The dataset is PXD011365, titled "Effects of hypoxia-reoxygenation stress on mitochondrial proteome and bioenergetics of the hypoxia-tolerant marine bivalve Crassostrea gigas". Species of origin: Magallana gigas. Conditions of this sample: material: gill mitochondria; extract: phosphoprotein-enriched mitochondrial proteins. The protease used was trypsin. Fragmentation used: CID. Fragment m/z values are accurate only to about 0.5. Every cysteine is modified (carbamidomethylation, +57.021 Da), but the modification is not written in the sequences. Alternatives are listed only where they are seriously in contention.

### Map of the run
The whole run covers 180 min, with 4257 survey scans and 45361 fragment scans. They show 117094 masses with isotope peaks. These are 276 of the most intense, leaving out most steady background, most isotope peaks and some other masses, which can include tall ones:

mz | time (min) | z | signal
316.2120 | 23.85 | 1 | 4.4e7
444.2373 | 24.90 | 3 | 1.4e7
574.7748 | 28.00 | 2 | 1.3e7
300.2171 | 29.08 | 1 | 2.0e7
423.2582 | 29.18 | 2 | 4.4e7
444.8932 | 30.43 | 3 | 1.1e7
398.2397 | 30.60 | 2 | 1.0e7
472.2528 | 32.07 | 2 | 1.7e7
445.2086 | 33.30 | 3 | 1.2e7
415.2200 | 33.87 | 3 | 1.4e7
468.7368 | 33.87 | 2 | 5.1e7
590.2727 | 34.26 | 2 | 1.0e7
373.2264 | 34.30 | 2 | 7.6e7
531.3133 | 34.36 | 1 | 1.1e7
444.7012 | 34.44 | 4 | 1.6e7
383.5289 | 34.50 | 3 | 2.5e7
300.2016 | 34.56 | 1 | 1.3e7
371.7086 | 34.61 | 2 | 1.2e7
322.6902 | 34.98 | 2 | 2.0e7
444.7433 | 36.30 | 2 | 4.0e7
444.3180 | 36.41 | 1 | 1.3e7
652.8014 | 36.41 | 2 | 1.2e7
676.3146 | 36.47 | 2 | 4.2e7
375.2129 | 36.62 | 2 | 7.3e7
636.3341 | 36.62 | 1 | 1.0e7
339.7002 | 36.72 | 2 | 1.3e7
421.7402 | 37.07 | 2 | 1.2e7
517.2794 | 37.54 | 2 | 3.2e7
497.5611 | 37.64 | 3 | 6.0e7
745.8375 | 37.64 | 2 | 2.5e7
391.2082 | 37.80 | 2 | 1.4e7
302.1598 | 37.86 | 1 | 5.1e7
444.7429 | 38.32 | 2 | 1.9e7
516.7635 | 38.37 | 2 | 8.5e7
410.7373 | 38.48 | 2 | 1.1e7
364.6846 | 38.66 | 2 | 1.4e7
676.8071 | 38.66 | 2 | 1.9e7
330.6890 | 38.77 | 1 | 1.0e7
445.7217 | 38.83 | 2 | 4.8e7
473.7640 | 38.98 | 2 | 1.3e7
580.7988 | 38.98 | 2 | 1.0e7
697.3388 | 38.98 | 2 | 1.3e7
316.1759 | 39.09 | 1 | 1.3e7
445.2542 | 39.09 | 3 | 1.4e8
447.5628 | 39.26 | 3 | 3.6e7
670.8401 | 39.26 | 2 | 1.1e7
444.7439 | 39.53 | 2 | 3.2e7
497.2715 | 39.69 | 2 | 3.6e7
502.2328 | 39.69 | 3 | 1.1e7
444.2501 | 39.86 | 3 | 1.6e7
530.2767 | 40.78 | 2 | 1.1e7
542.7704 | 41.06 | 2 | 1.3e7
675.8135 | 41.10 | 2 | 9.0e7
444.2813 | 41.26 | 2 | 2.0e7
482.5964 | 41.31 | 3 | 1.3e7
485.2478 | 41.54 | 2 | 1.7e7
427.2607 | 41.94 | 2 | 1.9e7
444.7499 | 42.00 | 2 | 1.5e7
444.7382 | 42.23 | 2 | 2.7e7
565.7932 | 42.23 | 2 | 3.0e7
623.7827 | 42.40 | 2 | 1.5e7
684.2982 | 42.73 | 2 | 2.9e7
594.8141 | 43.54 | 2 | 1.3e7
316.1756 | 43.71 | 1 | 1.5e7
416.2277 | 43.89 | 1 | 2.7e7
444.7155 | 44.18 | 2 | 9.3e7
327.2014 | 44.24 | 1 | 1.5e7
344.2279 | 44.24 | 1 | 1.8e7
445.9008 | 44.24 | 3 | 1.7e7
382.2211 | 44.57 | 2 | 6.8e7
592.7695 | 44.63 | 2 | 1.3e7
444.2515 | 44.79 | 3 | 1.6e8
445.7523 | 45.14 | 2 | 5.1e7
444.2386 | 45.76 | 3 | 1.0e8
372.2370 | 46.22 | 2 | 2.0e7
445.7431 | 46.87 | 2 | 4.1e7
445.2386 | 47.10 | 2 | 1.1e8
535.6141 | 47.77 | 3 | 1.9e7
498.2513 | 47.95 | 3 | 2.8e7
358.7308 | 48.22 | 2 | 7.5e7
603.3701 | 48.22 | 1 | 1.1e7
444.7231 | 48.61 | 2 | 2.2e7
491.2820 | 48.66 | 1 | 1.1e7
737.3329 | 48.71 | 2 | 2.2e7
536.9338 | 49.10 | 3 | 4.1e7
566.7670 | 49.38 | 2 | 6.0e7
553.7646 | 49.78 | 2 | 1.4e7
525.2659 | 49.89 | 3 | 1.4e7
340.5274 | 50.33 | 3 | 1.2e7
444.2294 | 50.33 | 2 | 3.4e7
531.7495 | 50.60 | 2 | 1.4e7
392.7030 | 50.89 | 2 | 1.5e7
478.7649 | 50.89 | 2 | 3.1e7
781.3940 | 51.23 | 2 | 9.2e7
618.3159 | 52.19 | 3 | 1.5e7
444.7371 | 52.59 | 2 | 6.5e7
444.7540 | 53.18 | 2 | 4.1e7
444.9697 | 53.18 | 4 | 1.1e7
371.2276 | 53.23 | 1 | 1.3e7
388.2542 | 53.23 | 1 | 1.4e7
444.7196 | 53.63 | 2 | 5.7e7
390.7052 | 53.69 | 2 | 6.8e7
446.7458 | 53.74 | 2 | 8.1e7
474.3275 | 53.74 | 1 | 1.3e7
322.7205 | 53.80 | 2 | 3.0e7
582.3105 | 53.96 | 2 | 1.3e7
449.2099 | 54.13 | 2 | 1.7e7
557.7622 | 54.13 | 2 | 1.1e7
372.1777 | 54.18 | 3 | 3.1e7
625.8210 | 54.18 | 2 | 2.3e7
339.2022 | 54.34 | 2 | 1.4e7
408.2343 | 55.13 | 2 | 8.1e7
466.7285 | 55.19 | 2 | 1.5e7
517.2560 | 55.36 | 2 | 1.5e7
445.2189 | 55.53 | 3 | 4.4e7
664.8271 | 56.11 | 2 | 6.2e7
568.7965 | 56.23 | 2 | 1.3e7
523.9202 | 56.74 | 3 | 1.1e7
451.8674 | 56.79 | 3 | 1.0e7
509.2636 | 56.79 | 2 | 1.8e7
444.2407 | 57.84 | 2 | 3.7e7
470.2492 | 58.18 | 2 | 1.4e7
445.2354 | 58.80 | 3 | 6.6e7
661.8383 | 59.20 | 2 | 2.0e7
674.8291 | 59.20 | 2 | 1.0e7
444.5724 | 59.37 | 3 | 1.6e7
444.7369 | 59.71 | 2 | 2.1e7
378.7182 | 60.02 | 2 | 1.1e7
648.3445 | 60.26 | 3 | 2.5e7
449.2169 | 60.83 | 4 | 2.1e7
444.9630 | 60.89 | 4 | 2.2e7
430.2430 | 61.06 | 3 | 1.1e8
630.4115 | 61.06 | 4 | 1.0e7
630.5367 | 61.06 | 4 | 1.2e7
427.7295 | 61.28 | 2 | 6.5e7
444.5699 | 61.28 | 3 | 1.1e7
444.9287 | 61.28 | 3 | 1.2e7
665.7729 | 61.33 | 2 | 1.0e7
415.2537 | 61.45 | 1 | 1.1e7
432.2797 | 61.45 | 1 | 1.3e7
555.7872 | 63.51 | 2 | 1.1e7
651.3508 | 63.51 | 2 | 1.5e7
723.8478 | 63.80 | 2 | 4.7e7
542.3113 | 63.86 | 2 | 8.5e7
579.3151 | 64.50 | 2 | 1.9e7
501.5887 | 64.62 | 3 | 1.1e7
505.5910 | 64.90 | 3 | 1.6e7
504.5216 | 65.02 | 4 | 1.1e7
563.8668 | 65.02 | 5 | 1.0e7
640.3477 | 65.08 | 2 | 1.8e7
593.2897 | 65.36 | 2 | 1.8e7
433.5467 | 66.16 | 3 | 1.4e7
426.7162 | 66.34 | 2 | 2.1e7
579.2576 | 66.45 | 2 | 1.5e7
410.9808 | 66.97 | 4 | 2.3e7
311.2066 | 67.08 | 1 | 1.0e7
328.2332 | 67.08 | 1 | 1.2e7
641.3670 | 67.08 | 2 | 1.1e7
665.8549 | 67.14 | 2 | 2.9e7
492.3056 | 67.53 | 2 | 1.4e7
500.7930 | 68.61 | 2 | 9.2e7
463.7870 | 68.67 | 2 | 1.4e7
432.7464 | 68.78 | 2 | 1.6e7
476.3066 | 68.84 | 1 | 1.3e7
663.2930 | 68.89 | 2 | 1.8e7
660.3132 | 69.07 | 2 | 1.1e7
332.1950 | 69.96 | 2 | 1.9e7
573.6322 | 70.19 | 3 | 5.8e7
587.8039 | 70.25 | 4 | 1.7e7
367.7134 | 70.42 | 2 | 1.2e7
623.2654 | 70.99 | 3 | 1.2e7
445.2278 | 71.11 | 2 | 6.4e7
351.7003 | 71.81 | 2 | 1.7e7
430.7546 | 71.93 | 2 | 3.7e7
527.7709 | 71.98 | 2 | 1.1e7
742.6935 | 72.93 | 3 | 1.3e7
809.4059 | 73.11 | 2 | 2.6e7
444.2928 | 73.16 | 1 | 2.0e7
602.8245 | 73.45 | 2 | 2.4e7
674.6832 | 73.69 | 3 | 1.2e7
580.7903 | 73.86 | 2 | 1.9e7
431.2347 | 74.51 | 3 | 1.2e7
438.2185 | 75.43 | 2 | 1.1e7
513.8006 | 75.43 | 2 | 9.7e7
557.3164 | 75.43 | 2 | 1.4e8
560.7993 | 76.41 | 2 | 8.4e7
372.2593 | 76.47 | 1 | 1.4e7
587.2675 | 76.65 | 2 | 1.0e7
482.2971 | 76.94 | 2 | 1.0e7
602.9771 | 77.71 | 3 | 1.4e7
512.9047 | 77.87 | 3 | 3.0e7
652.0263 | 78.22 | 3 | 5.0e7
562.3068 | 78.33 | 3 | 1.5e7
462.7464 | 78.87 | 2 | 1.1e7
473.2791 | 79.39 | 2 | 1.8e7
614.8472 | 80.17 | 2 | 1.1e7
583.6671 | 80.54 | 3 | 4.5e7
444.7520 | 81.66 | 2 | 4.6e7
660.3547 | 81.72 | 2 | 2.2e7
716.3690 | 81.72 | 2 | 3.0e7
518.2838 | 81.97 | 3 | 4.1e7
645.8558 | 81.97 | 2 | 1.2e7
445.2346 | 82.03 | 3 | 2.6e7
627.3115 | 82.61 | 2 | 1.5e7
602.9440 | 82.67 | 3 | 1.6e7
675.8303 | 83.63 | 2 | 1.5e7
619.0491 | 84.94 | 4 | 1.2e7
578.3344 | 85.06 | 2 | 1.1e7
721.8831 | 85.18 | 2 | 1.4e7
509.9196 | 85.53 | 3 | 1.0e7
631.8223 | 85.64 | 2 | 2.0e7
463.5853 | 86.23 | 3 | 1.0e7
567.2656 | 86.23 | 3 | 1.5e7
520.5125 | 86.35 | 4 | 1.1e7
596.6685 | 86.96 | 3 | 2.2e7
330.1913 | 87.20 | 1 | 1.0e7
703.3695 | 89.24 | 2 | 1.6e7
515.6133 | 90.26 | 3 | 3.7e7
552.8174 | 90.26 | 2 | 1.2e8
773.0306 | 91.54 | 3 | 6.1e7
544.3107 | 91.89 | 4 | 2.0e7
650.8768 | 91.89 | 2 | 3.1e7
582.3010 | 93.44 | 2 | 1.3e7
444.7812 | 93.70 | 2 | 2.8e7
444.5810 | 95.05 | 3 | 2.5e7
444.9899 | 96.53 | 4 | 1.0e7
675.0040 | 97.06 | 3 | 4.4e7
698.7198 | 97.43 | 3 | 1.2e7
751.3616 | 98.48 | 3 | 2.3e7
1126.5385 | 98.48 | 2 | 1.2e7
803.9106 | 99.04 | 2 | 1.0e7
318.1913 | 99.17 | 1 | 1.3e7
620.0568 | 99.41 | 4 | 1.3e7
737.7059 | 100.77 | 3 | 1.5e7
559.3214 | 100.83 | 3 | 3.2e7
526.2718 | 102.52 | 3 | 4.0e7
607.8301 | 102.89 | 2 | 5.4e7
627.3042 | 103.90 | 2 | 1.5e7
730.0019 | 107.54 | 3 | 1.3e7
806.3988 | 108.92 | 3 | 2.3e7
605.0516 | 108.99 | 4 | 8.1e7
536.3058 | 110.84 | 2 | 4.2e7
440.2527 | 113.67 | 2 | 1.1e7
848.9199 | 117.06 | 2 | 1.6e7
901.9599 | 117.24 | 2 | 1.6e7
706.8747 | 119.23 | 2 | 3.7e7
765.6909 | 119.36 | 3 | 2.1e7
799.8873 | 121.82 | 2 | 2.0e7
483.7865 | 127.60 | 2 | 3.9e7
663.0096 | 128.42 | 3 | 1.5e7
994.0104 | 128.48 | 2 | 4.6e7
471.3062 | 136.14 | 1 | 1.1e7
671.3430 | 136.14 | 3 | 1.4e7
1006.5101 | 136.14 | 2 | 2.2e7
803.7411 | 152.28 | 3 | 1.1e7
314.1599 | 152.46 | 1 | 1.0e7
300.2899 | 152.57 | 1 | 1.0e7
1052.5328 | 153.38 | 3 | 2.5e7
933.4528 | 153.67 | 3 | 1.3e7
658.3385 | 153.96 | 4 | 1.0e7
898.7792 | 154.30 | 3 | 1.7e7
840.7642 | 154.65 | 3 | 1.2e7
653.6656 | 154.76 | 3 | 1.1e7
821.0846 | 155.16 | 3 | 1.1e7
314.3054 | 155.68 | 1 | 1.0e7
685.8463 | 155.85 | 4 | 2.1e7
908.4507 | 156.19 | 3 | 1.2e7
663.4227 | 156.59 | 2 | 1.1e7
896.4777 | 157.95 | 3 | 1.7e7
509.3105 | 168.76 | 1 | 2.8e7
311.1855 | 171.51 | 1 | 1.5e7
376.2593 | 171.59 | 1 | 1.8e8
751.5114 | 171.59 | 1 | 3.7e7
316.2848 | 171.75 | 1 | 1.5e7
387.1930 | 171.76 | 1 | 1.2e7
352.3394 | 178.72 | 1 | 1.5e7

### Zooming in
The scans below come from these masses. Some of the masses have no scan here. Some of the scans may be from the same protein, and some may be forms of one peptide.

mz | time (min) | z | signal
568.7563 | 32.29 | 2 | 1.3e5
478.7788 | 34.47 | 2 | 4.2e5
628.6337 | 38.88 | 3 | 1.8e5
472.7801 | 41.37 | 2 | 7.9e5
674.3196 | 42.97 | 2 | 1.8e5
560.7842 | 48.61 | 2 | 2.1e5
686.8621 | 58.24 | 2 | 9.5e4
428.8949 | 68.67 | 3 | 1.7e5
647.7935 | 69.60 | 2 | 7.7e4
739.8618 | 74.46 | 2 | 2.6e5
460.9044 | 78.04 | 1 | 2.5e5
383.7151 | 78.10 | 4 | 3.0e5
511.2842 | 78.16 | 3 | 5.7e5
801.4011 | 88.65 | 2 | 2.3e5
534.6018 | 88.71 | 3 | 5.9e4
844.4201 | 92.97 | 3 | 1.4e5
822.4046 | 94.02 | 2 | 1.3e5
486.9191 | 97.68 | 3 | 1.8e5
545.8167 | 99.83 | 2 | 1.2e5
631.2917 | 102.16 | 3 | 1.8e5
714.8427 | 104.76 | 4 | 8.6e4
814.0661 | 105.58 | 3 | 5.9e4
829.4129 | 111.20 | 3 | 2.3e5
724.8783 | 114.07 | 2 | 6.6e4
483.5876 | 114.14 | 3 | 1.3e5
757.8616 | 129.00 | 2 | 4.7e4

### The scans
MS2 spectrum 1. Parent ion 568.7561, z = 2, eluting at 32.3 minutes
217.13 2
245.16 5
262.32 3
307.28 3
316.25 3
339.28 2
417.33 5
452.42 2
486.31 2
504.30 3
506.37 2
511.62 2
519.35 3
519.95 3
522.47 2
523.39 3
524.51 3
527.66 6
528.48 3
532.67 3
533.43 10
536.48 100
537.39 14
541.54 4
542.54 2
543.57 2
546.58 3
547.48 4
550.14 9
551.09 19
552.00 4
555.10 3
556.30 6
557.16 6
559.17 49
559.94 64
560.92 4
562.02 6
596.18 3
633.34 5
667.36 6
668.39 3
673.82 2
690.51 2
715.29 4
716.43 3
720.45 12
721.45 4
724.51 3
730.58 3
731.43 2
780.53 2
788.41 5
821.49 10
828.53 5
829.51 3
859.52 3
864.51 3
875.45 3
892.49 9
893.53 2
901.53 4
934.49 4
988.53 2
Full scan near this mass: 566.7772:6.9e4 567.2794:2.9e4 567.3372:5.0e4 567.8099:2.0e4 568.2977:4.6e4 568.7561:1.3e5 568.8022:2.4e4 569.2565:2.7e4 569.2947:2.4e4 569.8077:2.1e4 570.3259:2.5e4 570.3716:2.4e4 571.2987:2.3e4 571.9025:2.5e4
First choice: DEATSEELSR, probability 99%
From: Uncharacterized protein (A0A8W8I7E6, Magallana gigas)
Assigned peaks:
- 262.32: y2
- 720.45: y6
- 821.49: y7
- 892.49: y8
- 316.25: b3
- 417.33: b4
- 217.13: a2
- 934.49: a9
- 559.94: parent-H2O++
- 721.45: y6 iso1
- 893.53: y8 iso1

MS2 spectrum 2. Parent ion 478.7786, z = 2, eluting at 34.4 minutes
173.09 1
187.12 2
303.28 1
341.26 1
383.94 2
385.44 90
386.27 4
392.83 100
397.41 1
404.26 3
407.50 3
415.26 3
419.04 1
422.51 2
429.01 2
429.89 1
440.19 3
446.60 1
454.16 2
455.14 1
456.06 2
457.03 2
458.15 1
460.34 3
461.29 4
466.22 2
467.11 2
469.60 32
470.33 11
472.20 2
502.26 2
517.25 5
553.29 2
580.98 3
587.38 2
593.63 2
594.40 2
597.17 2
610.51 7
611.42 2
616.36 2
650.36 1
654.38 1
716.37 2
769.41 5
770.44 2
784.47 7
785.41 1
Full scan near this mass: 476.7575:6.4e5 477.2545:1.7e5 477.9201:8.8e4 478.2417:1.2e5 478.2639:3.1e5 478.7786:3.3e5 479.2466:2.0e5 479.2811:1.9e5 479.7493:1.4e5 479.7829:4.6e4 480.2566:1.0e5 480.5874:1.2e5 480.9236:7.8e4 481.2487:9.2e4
First choice: ATPAVLTQR, probability 98%
From: Uncharacterized protein (A0A8W8I7E6, Magallana gigas)
Assigned peaks:
- 404.26: y3
- 517.25: y4
- 784.47: y7
- 392.83: y7++
- 440.19: b5
- 553.29: b6
- 469.60: parent-H2O++
- 785.41: y7 iso1

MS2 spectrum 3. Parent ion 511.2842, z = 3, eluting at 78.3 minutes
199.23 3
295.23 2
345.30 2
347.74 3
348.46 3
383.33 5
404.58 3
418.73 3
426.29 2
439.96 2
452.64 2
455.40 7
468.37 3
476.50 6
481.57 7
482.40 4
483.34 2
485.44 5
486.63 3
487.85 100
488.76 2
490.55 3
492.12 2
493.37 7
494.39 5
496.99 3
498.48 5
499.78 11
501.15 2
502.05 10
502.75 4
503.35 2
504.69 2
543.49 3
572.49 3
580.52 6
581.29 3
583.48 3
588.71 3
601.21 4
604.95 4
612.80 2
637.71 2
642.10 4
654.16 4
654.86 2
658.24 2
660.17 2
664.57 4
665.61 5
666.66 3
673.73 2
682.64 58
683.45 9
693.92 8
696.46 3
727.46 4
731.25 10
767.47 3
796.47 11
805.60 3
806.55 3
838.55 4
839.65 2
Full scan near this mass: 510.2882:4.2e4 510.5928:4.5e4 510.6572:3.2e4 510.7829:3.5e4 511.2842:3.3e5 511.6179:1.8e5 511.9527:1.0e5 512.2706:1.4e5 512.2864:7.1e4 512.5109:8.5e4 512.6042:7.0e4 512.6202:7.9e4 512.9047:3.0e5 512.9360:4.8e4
First choice: APGFAHLAALDHIAK, probability 99%
From: Complex I-49kD (CGI_10009185, K1Q812, Magallana gigas)
Assigned peaks:
- 468.37: y4
- 696.46: y6
- 767.47: y7
- 838.55: y8
- 682.64: y13++
- 731.25: y14++
- 487.85: y14+++
- 839.65: y8 iso1

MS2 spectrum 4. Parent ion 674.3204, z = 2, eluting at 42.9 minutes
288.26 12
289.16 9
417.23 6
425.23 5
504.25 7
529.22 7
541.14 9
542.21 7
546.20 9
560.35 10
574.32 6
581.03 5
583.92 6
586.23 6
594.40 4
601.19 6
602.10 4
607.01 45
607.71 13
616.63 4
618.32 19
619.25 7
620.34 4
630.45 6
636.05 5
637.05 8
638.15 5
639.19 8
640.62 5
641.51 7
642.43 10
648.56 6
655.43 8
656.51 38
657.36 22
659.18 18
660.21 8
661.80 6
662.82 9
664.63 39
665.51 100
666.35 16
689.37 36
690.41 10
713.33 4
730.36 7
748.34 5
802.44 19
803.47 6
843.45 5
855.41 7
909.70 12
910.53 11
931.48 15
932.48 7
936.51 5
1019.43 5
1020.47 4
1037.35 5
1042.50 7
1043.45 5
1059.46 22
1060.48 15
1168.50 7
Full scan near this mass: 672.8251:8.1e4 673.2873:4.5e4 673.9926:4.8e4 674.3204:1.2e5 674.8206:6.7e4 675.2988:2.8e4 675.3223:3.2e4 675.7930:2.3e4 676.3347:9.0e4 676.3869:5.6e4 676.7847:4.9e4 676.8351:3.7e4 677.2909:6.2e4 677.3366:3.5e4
First choice: CQQELANTDLR, probability 99%
From: Beta-hexosaminidase bacterial type N-terminal domain-containing protein (A0A8W8HZ24, Magallana gigas)
Assigned peaks:
- 288.26: y2
- 504.25: y4
- 618.32: y5
- 689.37: y6
- 802.44: y7
- 931.48: y8
- 1059.46: y9
- 594.40: y10++
- 417.23: b3
- 546.20: b4
- 659.18: b5
- 730.36: b6
- 1060.48: b9
- 529.22: b4-NH3
- 713.33: b6-NH3
- 665.51: parent-H2O++
- 619.25: y5 iso1
- 660.21: b5 iso1
- 690.41: y6 iso1
- 803.47: y7 iso1
- 932.48: y8 iso1

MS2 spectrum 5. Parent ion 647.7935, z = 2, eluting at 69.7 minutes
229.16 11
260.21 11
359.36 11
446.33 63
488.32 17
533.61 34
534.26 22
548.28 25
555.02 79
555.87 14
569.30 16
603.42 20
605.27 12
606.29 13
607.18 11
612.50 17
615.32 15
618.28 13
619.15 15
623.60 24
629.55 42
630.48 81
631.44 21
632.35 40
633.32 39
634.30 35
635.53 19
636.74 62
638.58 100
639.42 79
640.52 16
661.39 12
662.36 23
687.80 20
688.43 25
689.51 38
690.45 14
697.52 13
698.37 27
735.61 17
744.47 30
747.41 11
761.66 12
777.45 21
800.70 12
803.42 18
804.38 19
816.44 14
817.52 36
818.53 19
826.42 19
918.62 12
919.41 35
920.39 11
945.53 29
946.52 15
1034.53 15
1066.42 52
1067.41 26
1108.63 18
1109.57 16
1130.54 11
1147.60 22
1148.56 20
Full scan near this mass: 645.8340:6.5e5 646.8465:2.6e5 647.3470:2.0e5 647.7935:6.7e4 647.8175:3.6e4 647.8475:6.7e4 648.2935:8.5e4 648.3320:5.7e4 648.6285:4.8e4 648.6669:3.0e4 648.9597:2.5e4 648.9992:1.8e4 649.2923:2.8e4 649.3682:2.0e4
First choice: VEFGDDLEENK, probability 99%
From: E3 ubiquitin-protein ligase TRIM33 (CGI_10011327, K1QB30, Magallana gigas)
Assigned peaks:
- 632.35: y5
- 747.41: y6
- 919.41: y8
- 1066.42: y9
- 533.61: y9++
- 229.16: b2
- 548.28: b5
- 1034.53: b9
- 615.32: y5-NH3
- 1130.54: b10-H2O
- 638.58: parent-H2O++
- 920.39: y8 iso1
- 1067.41: y9 iso1

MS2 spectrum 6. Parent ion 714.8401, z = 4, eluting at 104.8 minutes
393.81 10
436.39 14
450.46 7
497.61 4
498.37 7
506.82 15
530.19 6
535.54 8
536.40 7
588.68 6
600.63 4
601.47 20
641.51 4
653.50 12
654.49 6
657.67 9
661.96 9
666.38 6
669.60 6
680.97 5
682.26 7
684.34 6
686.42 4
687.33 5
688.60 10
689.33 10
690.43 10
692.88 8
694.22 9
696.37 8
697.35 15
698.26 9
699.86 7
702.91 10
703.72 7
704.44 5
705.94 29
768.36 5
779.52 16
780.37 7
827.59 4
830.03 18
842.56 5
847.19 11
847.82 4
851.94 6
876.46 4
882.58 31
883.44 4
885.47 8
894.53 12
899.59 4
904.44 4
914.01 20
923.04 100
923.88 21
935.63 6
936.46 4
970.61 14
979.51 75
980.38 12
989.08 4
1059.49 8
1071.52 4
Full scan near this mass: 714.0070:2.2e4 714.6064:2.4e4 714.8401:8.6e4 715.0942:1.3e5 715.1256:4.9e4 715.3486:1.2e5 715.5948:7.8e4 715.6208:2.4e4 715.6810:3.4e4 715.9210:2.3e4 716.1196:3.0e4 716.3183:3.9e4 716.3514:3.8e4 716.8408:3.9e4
First choice: TTKPFNPLLGETYECDRTDDLGWK, probability 99%
From: PH domain-containing protein (A0A8W8KKY0, Magallana gigas)
Assigned peaks:
- 779.52: y12++
- 830.03: y13++
- 894.53: y14++
- 923.04: y15++
- 979.51: y16++
- 653.50: y16+++
- 689.33: b6
- 393.81: b7++
- 899.59: b8
- 506.82: b9++
- 535.54: b10++
- 876.46: b15++
- 914.01: y15-H2O++
- 970.61: y16-H2O++
- 768.36: b7-H2O
- 882.58: b8-NH3
- 883.44: b8-NH3 iso1

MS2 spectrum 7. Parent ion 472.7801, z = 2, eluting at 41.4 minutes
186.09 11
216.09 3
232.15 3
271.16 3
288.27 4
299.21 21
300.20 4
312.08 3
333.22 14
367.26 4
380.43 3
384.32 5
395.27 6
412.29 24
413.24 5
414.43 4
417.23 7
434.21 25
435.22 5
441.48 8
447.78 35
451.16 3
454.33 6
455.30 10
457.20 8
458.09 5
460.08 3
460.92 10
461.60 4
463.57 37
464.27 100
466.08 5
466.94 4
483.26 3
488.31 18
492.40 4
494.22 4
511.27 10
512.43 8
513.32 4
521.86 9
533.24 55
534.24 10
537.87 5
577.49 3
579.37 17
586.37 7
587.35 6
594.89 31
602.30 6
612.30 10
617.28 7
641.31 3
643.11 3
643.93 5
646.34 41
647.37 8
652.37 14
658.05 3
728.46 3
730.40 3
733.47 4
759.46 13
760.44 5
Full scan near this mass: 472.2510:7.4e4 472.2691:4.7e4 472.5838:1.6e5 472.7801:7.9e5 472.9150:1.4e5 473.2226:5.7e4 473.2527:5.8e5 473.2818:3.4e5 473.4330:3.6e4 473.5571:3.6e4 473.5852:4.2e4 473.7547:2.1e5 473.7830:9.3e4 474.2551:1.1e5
First choice: ANLIVTGTR, probability 99%
From: UspA domain-containing protein (A0A8W8MRT0, Magallana gigas)
Assigned peaks:
- 333.22: y3
- 434.21: y4
- 533.24: y5
- 646.34: y6
- 759.46: y7
- 186.09: b2
- 299.21: b3
- 412.29: b4
- 511.27: b5
- 612.30: b6
- 417.23: y4-NH3
- 395.27: b4-NH3
- 494.22: b5-NH3
- 652.37: b7-NH3
- 271.16: a3
- 463.57: parent-H2O++
- 413.24: b4 iso1
- 435.22: y4 iso1
- 534.24: y5 iso1
- 647.37: y6 iso1
- 760.44: y7 iso1

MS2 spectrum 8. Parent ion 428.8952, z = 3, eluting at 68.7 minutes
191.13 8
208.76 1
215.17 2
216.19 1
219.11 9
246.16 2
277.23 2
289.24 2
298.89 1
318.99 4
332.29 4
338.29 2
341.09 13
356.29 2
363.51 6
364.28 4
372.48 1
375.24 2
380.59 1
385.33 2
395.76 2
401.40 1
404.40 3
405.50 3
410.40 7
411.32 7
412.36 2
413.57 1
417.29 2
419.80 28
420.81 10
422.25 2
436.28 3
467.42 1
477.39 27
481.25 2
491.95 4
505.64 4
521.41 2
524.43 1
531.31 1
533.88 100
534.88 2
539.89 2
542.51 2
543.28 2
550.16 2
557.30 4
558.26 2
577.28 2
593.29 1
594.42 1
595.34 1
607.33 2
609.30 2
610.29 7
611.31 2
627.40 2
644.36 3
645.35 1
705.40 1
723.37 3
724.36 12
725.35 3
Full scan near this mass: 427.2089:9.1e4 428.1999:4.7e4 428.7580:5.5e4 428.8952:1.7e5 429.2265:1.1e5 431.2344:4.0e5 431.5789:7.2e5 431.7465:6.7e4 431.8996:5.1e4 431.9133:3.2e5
First choice: AFLIDEAHVNR, probability 95%
From: Inverted formin-2 (A0A8W8N004, Magallana gigas)
Assigned peaks:
- 477.39: y8++
- 533.88: y9++
- 607.33: y10++
- 219.11: b2
- 332.29: b3
- 191.13: a2

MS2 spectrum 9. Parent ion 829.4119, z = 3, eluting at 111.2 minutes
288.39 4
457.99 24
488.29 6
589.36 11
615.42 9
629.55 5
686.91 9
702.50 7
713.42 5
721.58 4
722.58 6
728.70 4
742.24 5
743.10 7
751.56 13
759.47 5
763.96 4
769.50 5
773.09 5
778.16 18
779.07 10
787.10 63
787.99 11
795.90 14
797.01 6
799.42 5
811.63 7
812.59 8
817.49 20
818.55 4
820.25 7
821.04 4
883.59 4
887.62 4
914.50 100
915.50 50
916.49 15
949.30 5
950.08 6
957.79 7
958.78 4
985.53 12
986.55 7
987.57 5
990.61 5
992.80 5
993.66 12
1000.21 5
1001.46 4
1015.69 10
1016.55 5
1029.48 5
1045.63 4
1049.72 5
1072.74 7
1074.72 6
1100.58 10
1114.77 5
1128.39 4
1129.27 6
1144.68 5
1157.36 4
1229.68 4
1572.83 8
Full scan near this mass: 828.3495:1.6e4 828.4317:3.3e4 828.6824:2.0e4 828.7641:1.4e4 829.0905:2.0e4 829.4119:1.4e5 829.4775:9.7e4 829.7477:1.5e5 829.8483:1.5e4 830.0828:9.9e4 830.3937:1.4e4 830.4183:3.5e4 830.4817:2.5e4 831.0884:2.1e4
First choice: no peptide assigned

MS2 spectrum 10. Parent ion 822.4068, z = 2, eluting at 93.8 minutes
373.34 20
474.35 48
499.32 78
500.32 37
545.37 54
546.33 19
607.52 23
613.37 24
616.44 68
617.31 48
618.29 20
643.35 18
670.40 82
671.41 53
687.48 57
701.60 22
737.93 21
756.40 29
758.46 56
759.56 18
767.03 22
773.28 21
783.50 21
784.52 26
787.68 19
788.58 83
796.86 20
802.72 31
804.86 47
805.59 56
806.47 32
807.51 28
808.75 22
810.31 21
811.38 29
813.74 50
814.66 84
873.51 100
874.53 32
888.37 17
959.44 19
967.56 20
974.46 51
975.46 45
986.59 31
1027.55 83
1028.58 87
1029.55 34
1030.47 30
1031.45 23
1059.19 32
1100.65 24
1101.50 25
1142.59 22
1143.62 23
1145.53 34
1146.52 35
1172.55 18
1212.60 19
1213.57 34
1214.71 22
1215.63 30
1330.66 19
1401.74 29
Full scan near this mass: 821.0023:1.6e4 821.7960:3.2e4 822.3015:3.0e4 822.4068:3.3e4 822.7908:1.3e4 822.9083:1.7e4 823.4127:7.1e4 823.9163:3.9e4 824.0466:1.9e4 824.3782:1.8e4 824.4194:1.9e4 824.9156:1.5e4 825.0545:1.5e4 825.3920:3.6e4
First choice: SGIDEDPFLGNPQVR, probability 99%
From: Zinc finger protein-like 1 (CGI_10016629, K1QSP4, Magallana gigas)
Assigned peaks:
- 499.32: y4
- 613.37: y5
- 670.40: y6
- 783.50: y7
- 1027.55: y9
- 1142.59: y10
- 373.34: b4
- 974.46: b9
- 1145.53: b11
- 813.74: parent-H2O++

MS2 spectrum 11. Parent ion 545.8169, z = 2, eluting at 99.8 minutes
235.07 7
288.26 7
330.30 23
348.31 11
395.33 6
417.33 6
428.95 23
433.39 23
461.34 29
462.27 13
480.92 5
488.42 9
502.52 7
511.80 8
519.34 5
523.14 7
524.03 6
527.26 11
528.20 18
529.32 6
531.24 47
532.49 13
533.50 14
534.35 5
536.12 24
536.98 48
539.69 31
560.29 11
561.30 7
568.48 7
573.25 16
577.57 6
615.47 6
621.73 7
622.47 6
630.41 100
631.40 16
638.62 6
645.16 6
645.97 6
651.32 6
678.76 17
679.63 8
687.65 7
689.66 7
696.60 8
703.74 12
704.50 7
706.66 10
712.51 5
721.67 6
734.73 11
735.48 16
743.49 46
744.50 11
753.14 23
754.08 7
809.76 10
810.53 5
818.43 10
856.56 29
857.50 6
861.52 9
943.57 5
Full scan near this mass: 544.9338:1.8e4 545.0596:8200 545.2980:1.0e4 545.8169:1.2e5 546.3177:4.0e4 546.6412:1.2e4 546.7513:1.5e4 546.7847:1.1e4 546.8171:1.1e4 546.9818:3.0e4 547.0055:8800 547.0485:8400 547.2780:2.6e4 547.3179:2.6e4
First choice: FSLIVNELR, probability 50%; alternatively FSLLVNELR, probability 50%
Mass alone cannot separate the I and L versions.
From: Inverted formin-2 (A0A8W8N004, Magallana gigas)
Assigned peaks under the best match:
- 288.26: y2
- 417.33: y3
- 531.24: y4
- 630.41: y5
- 743.49: y6
- 856.56: y7
- 428.95: y7++
- 943.57: y8
- 235.07: b2
- 348.31: b3
- 461.34: b4
- 560.29: b5
- 330.30: b3-H2O
- 536.98: parent-H2O++
- 631.40: y5 iso1
- 744.50: y6 iso1
- 857.50: y7 iso1

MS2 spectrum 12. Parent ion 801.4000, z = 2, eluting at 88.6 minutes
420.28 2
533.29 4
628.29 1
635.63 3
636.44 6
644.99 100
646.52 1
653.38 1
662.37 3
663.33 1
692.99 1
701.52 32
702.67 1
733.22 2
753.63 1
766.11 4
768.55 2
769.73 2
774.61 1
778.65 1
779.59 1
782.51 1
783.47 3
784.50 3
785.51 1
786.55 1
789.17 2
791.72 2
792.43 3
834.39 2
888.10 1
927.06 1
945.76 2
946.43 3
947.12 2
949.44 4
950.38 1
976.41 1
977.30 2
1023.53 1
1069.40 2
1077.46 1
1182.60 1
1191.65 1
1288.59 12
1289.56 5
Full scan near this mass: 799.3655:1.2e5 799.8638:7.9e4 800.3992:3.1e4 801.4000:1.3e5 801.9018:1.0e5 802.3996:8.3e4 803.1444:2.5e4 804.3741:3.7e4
First choice: SLLPNQDTAELMNR, probability 99%
From: Beta-hexosaminidase bacterial type N-terminal domain-containing protein (A0A8W8HZ24, Magallana gigas)
Assigned peaks:
- 420.28: y3
- 533.29: y4
- 662.37: y5
- 949.44: y8
- 1288.59: y11
- 644.99: y11++
- 701.52: y12++
- 636.44: b6-NH3
- 792.43: parent-H2O++
- 663.33: y5 iso1
- 950.38: y8 iso1
- 1289.56: y11 iso1

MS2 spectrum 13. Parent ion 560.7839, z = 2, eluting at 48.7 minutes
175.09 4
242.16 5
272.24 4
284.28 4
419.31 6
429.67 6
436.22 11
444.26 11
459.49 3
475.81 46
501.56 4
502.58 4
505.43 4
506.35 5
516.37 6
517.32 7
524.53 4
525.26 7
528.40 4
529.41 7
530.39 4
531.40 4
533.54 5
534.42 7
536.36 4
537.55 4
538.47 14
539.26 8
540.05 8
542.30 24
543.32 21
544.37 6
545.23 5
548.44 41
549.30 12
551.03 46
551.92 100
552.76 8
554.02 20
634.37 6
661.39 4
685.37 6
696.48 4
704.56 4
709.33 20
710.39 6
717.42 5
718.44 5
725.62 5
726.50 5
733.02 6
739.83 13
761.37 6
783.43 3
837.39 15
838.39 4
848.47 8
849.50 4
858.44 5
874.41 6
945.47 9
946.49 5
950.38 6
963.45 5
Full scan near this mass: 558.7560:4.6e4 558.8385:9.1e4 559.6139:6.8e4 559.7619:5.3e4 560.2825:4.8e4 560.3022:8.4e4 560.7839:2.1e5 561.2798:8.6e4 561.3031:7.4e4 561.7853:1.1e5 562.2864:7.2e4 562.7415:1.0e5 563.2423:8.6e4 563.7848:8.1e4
First choice: AVIQCLCTR, probability 99%
From: Beta-hexosaminidase bacterial type N-terminal domain-containing protein (A0A8W8HZ24, Magallana gigas)
Assigned peaks:
- 175.09: y1
- 436.22: y3
- 709.33: y5
- 837.39: y6
- 950.38: y7
- 475.81: y7++
- 284.28: b3
- 685.37: b6
- 551.92: parent-H2O++
- 710.39: y5 iso1
- 838.39: y6 iso1

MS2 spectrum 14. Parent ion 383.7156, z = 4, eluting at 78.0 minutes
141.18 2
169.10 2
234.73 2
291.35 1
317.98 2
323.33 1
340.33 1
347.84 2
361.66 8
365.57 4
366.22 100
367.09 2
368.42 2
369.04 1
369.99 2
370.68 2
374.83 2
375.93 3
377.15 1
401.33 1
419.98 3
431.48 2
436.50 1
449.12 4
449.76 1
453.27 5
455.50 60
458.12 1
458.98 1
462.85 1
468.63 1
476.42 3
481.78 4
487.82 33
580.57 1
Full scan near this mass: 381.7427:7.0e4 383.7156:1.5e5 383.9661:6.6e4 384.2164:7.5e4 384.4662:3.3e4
First choice: APGFAHLAALDHIAK, probability 99%
From: Complex I-49kD (CGI_10009185, K1Q812, Magallana gigas)
Assigned peaks:
- 419.98: y8++
- 476.42: y9++
- 455.50: y13+++
- 487.82: y14+++
- 347.84: b7++

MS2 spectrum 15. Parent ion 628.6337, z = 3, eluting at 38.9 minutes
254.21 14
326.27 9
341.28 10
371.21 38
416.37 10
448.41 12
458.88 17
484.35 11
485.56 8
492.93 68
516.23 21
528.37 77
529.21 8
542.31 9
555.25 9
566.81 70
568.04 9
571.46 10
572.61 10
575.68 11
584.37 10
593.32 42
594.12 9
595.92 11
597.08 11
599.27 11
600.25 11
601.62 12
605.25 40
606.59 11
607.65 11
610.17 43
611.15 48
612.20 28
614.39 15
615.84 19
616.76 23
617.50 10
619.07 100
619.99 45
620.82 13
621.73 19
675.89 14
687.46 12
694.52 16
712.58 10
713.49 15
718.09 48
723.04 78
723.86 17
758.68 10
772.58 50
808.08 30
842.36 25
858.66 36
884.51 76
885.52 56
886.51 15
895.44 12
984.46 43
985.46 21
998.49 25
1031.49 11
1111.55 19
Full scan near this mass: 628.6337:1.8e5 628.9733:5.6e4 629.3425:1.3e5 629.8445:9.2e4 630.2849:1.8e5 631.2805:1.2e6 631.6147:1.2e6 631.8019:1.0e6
First choice: APTAVGCTACPSNIATHR, probability 99%
From: E3 ubiquitin-protein ligase TRIM33 (CGI_10011327, K1QB30, Magallana gigas)
Assigned peaks:
- 484.35: y4
- 895.44: y8
- 448.41: y8++
- 528.37: y9++
- 614.39: y11++
- 694.52: y12++
- 723.04: y13++
- 772.58: y14++
- 808.08: y15++
- 858.66: y16++
- 341.28: b4

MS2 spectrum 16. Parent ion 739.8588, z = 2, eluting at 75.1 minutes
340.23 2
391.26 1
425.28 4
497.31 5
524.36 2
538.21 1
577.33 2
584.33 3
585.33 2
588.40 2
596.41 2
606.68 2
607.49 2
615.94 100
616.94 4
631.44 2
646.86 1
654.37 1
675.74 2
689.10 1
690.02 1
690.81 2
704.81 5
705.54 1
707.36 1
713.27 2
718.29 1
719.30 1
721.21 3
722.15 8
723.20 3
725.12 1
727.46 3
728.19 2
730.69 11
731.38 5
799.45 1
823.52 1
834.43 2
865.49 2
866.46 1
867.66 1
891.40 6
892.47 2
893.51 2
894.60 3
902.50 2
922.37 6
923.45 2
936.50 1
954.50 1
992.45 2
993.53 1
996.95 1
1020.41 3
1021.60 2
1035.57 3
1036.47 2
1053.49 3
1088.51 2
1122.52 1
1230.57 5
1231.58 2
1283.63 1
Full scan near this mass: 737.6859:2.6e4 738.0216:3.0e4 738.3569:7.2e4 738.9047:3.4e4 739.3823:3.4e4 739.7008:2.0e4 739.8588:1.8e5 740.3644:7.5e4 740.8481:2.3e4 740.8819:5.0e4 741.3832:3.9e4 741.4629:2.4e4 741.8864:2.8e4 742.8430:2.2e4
First choice: TFPLEGEQSVTDR, probability 99%
From: a variant or close relative of Odr-4-like protein (CGI_10017573, K1PTL4, Magallana gigas)
Assigned peaks:
- 577.33: y5
- 891.40: y8
- 1020.41: y9
- 1230.57: y11
- 615.94: y11++
- 730.69: parent-H2O++
- 892.47: y8 iso1
- 1021.60: y9 iso1
- 1231.58: y11 iso1

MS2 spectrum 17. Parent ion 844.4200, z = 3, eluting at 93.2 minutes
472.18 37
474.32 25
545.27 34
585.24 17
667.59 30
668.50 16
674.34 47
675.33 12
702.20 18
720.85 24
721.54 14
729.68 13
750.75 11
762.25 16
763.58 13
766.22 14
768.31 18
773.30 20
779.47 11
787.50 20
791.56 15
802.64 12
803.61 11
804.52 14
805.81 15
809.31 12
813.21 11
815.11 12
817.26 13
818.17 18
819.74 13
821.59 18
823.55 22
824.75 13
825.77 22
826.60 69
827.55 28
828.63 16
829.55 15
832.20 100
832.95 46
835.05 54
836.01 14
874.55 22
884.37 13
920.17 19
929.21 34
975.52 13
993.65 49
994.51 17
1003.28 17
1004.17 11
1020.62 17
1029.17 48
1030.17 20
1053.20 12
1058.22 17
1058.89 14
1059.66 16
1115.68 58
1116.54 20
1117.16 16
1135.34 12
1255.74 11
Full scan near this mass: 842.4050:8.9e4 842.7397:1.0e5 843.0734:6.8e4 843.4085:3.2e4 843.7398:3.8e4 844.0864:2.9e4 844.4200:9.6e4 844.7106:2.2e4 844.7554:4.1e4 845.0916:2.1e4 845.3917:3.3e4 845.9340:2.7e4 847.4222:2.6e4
First choice: no peptide assigned

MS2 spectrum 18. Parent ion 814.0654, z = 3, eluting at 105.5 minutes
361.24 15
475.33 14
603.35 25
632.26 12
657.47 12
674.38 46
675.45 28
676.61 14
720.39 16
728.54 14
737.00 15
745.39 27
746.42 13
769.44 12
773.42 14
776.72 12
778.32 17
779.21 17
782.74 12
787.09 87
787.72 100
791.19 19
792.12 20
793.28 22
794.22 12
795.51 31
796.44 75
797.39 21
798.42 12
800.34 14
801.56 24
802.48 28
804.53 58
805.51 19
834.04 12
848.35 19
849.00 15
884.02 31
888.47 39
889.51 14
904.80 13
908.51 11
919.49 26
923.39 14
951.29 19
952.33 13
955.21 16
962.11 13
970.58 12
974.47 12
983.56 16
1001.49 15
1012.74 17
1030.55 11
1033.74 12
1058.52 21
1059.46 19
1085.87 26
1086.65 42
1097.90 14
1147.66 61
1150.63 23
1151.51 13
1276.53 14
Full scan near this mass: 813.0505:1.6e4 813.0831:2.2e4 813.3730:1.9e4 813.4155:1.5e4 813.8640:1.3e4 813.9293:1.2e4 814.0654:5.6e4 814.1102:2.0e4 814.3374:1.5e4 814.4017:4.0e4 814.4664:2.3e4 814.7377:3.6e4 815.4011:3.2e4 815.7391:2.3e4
First choice: ITTNAMINACGEYLDVAQTQVK, probability 99%
From: PH domain-containing protein (A0A8W8KKY0, Magallana gigas)
Assigned peaks:
- 475.33: y4
- 603.35: y5
- 674.38: y6
- 773.42: y7
- 888.47: y8
- 1001.49: y9
- 848.35: y15++
- 970.58: y17++
- 632.26: b6
- 745.39: b7
- 1276.53: b12
- 720.39: b13++
- 884.02: b16++
- 919.49: b17++
- 1147.66: b21++
- 974.47: b18-H2O++
- 983.56: b18++ or y9-H2O
- 746.42: b7 iso1
- 889.51: y8 iso1

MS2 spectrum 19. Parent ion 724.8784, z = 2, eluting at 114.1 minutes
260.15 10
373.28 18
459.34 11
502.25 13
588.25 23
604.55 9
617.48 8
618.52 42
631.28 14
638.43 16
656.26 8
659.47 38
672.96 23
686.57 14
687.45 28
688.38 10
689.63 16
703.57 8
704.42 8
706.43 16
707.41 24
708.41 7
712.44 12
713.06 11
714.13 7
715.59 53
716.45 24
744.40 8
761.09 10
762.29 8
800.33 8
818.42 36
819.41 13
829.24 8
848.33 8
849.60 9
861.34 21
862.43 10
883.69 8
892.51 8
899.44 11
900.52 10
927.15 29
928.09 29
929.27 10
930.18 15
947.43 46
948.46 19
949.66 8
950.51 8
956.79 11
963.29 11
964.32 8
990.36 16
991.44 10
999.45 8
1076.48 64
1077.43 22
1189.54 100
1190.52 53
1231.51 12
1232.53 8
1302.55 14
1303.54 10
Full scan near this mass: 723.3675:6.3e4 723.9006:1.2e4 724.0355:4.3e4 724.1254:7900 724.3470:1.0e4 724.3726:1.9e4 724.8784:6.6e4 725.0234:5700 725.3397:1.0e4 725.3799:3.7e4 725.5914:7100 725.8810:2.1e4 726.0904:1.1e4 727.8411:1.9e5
First choice: MKLEEMVEQLAK, probability 99%
From: PH domain-containing protein (A0A8W8KKY0, Magallana gigas)
Assigned peaks:
- 459.34: y4
- 588.25: y5
- 687.45: y6
- 818.42: y7
- 947.43: y8
- 1076.48: y9
- 1189.54: y10
- 659.47: y11++
- 260.15: b2
- 373.28: b3
- 502.25: b4
- 631.28: b5
- 861.34: b7
- 990.36: b8
- 1231.51: b10
- 1302.55: b11
- 715.59: parent-H2O++
- 688.38: y6 iso1
- 819.41: y7 iso1
- 862.43: b7 iso1
- 948.46: y8 iso1
- 991.44: b8 iso1
- 1077.43: y9 iso1
- 1190.52: y10 iso1
- 1232.53: b10 iso1
- 1303.54: b11 iso1

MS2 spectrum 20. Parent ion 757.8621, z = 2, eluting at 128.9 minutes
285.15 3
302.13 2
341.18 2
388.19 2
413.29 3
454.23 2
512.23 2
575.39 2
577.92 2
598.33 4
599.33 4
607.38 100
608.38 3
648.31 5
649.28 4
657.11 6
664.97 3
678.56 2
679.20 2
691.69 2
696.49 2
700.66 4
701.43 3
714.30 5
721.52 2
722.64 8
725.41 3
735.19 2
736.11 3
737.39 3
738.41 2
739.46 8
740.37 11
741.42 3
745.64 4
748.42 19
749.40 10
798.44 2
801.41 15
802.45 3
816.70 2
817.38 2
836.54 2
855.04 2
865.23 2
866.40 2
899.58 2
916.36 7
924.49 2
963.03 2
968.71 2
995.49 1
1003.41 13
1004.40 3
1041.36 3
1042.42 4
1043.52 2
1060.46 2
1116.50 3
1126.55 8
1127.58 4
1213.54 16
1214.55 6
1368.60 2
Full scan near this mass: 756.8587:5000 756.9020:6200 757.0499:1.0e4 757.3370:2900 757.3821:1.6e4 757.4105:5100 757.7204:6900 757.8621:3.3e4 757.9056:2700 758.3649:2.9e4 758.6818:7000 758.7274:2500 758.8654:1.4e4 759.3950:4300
First choice: WDPLSDPEWIEK, probability 99%
From: Complex I-49kD (CGI_10009185, K1Q812, Magallana gigas)
Assigned peaks:
- 801.41: y6
- 916.36: y7
- 1003.41: y8
- 1116.50: y9
- 1213.54: y10
- 607.38: y10++
- 664.97: y11++
- 302.13: b2
- 512.23: b4
- 599.33: b5
- 714.30: b6
- 1126.55: b9
- 1368.60: b11
- 748.42: parent-H2O++
- 802.45: y6 iso1
- 1004.40: y8 iso1
- 1127.58: b9 iso1
- 1214.55: y10 iso1

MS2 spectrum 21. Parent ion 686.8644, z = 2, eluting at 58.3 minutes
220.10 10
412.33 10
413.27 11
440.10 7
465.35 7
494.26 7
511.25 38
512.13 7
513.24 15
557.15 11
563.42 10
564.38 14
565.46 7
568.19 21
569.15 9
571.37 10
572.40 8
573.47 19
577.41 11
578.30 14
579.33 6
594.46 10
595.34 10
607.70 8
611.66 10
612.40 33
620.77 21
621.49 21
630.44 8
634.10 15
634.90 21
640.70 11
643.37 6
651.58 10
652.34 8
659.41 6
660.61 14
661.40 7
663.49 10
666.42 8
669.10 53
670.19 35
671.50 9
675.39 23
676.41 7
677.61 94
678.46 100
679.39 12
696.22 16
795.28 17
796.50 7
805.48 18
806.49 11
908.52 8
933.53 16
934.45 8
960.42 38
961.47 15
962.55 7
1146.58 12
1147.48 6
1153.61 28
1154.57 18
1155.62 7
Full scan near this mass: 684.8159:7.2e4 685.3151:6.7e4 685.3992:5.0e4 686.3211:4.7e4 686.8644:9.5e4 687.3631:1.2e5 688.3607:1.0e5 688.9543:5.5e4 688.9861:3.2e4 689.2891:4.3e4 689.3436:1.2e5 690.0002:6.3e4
First choice: LTHILVQQGYSN, probability 99%
From: VPS37 C-terminal domain-containing protein (A0A8W8LBP8, Magallana gigas)
Assigned peaks:
- 220.10: y2
- 440.10: y4
- 568.19: y5
- 696.22: y6
- 795.28: y7
- 908.52: y8
- 630.44: y11++
- 465.35: b4
- 578.30: b5
- 805.48: b7
- 933.53: b8
- 1153.61: b10
- 577.41: b10++
- 659.41: b6-H2O
- 677.61: parent-H2O++
- 569.15: y5 iso1
- 579.33: b5 iso1
- 806.49: b7 iso1
- 934.45: b8 iso1
- 1154.57: b10 iso1

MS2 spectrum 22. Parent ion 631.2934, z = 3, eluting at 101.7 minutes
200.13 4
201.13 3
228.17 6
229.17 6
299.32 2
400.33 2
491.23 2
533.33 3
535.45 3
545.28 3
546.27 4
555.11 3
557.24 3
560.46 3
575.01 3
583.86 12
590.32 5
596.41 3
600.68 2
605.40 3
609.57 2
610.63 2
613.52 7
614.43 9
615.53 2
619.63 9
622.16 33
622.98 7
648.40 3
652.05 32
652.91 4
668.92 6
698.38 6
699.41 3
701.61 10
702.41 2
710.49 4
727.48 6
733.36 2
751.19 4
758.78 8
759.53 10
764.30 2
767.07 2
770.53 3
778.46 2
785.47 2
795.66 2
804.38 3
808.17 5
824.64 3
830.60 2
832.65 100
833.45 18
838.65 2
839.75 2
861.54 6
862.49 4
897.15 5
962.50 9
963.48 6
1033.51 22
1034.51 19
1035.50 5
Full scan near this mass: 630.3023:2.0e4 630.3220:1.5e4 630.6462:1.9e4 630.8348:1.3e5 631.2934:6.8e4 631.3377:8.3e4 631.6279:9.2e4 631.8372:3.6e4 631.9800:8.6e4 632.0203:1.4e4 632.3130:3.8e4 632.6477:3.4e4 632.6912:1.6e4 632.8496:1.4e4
First choice: VEFDVPIGIHGDCYDR, probability 99%
From: Complex I-49kD (CGI_10009185, K1Q812, Magallana gigas)
Assigned peaks:
- 785.47: y6
- 652.05: y11++
- 701.61: y12++
- 758.78: y13++
- 832.65: y14++
- 897.15: y15++
- 229.17: b2
- 491.23: b4
- 590.32: b5

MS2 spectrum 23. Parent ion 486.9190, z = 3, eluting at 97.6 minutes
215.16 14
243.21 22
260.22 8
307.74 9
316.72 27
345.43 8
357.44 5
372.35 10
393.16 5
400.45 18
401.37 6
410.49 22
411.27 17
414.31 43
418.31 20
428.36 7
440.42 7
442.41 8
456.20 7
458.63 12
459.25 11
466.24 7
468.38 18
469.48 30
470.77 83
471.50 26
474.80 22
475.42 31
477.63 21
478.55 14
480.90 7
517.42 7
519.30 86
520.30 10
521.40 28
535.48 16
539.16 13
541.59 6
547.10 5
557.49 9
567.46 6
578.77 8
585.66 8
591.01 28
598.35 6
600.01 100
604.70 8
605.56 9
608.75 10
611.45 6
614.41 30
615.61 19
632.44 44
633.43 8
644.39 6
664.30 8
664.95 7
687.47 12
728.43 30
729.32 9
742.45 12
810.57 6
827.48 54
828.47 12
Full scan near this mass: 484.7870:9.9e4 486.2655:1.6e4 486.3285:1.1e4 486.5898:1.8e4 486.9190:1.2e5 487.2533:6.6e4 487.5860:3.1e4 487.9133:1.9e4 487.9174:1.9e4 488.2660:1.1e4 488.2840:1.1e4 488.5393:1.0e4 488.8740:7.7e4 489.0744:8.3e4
First choice: LEELENVLTENR, probability 99%
From: Complex I-49kD (CGI_10009185, K1Q812, Magallana gigas)
Assigned peaks:
- 418.31: y3
- 519.30: y4
- 260.22: y4++
- 632.44: y5
- 316.72: y5++
- 243.21: b2
- 372.35: b3
- 614.41: b5
- 728.43: b6
- 827.48: b7
- 414.31: b7++
- 470.77: b8++
- 521.40: b9++
- 600.01: y10-H2O++
- 215.16: a2
- 520.30: y4 iso1
- 633.43: y5 iso1
- 729.32: b6 iso1
- 828.47: b7 iso1

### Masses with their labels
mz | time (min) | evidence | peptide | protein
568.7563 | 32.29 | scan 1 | DEATSEELSR | Uncharacterized protein (A0A8W8I7E6)
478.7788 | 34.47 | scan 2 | ATPAVLTQR | Uncharacterized protein (A0A8W8I7E6)
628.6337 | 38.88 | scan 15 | APTAVGCTACPSNIATHR | E3 ubiquitin-protein ligase TRIM33 (K1QB30)
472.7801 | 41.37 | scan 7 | ANLIVTGTR | UspA domain-containing protein (A0A8W8MRT0)
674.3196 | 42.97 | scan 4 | CQQELANTDLR | Beta-hexosaminidase bacterial type N-terminal domain-containing protein (A0A8W8HZ24)
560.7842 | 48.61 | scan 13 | AVIQCLCTR | Beta-hexosaminidase bacterial type N-terminal domain-containing protein (A0A8W8HZ24)
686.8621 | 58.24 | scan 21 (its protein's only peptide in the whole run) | LTHILVQQGYSN | VPS37 C-terminal domain-containing protein (A0A8W8LBP8) (rests on one peptide)
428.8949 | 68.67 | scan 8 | AFLIDEAHVNR | Inverted formin-2 (A0A8W8N004)
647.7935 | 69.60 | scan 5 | VEFGDDLEENK | E3 ubiquitin-protein ligase TRIM33 (K1QB30)
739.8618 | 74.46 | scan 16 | TFPLEGEQSVTDR | a variant or close relative of Odr-4-like protein (K1PTL4)
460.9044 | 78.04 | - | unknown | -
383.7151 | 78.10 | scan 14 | APGFAHLAALDHIAK | Complex I-49kD (K1Q812)
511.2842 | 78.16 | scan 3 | APGFAHLAALDHIAK | Complex I-49kD (K1Q812)
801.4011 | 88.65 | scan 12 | SLLPNQDTAELMNR | Beta-hexosaminidase bacterial type N-terminal domain-containing protein (A0A8W8HZ24)
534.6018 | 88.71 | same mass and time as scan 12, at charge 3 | SLLPNQDTAELMNR | Beta-hexosaminidase bacterial type N-terminal domain-containing protein (A0A8W8HZ24)
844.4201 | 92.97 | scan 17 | unknown | -
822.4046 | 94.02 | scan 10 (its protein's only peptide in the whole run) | SGIDEDPFLGNPQVR | Zinc finger protein-like 1 (K1QSP4) (rests on one peptide)
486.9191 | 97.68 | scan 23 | LEELENVLTENR | Complex I-49kD (K1Q812)
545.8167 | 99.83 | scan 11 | FSLIVNELR (I or L uncertain) | Inverted formin-2 (A0A8W8N004)
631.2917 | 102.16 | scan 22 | VEFDVPIGIHGDCYDR | Complex I-49kD (K1Q812)
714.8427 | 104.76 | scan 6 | TTKPFNPLLGETYECDRTDDLGWK | PH domain-containing protein (A0A8W8KKY0)
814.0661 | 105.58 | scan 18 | ITTNAMINACGEYLDVAQTQVK | PH domain-containing protein (A0A8W8KKY0)
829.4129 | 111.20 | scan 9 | unknown | -
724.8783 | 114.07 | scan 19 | MKLEEMVEQLAK | PH domain-containing protein (A0A8W8KKY0)
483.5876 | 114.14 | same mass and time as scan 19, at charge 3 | MKLEEMVEQLAK | PH domain-containing protein (A0A8W8KKY0)
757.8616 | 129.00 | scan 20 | WDPLSDPEWIEK | Complex I-49kD (K1Q812)

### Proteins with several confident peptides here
- Scans 1 and 2: 2 peptides of Uncharacterized protein (A0A8W8I7E6, Magallana gigas). These scans cover residues 49-67 of its 151 residues.
- Scans 3, 14, 20, 22 and 23: 4 peptides of Complex I-49kD (CGI_10009185, K1Q812, Magallana gigas). These scans cover residues 42-53, 233-244, 292-307 and 404-418 of its 1645 residues.
- Scans 4, 12 and 13: 3 peptides of Beta-hexosaminidase bacterial type N-terminal domain-containing protein (A0A8W8HZ24, Magallana gigas). These scans cover residues 151-159, 798-808 and 905-918 of its 926 residues.
- Scans 5 and 15: 2 peptides of E3 ubiquitin-protein ligase TRIM33 (CGI_10011327, K1QB30, Magallana gigas). These scans cover residues 134-151 and 418-428 of its 756 residues.
- Scans 6, 18 and 19: 3 peptides of PH domain-containing protein (A0A8W8KKY0, Magallana gigas). These scans cover residues 186-207, 221-232 and 456-479 of its 843 residues.
- Scans 8 and 11: 2 peptides of Inverted formin-2 (A0A8W8N004, Magallana gigas). These scans cover residues 468-476 and 613-623 of its 1458 residues.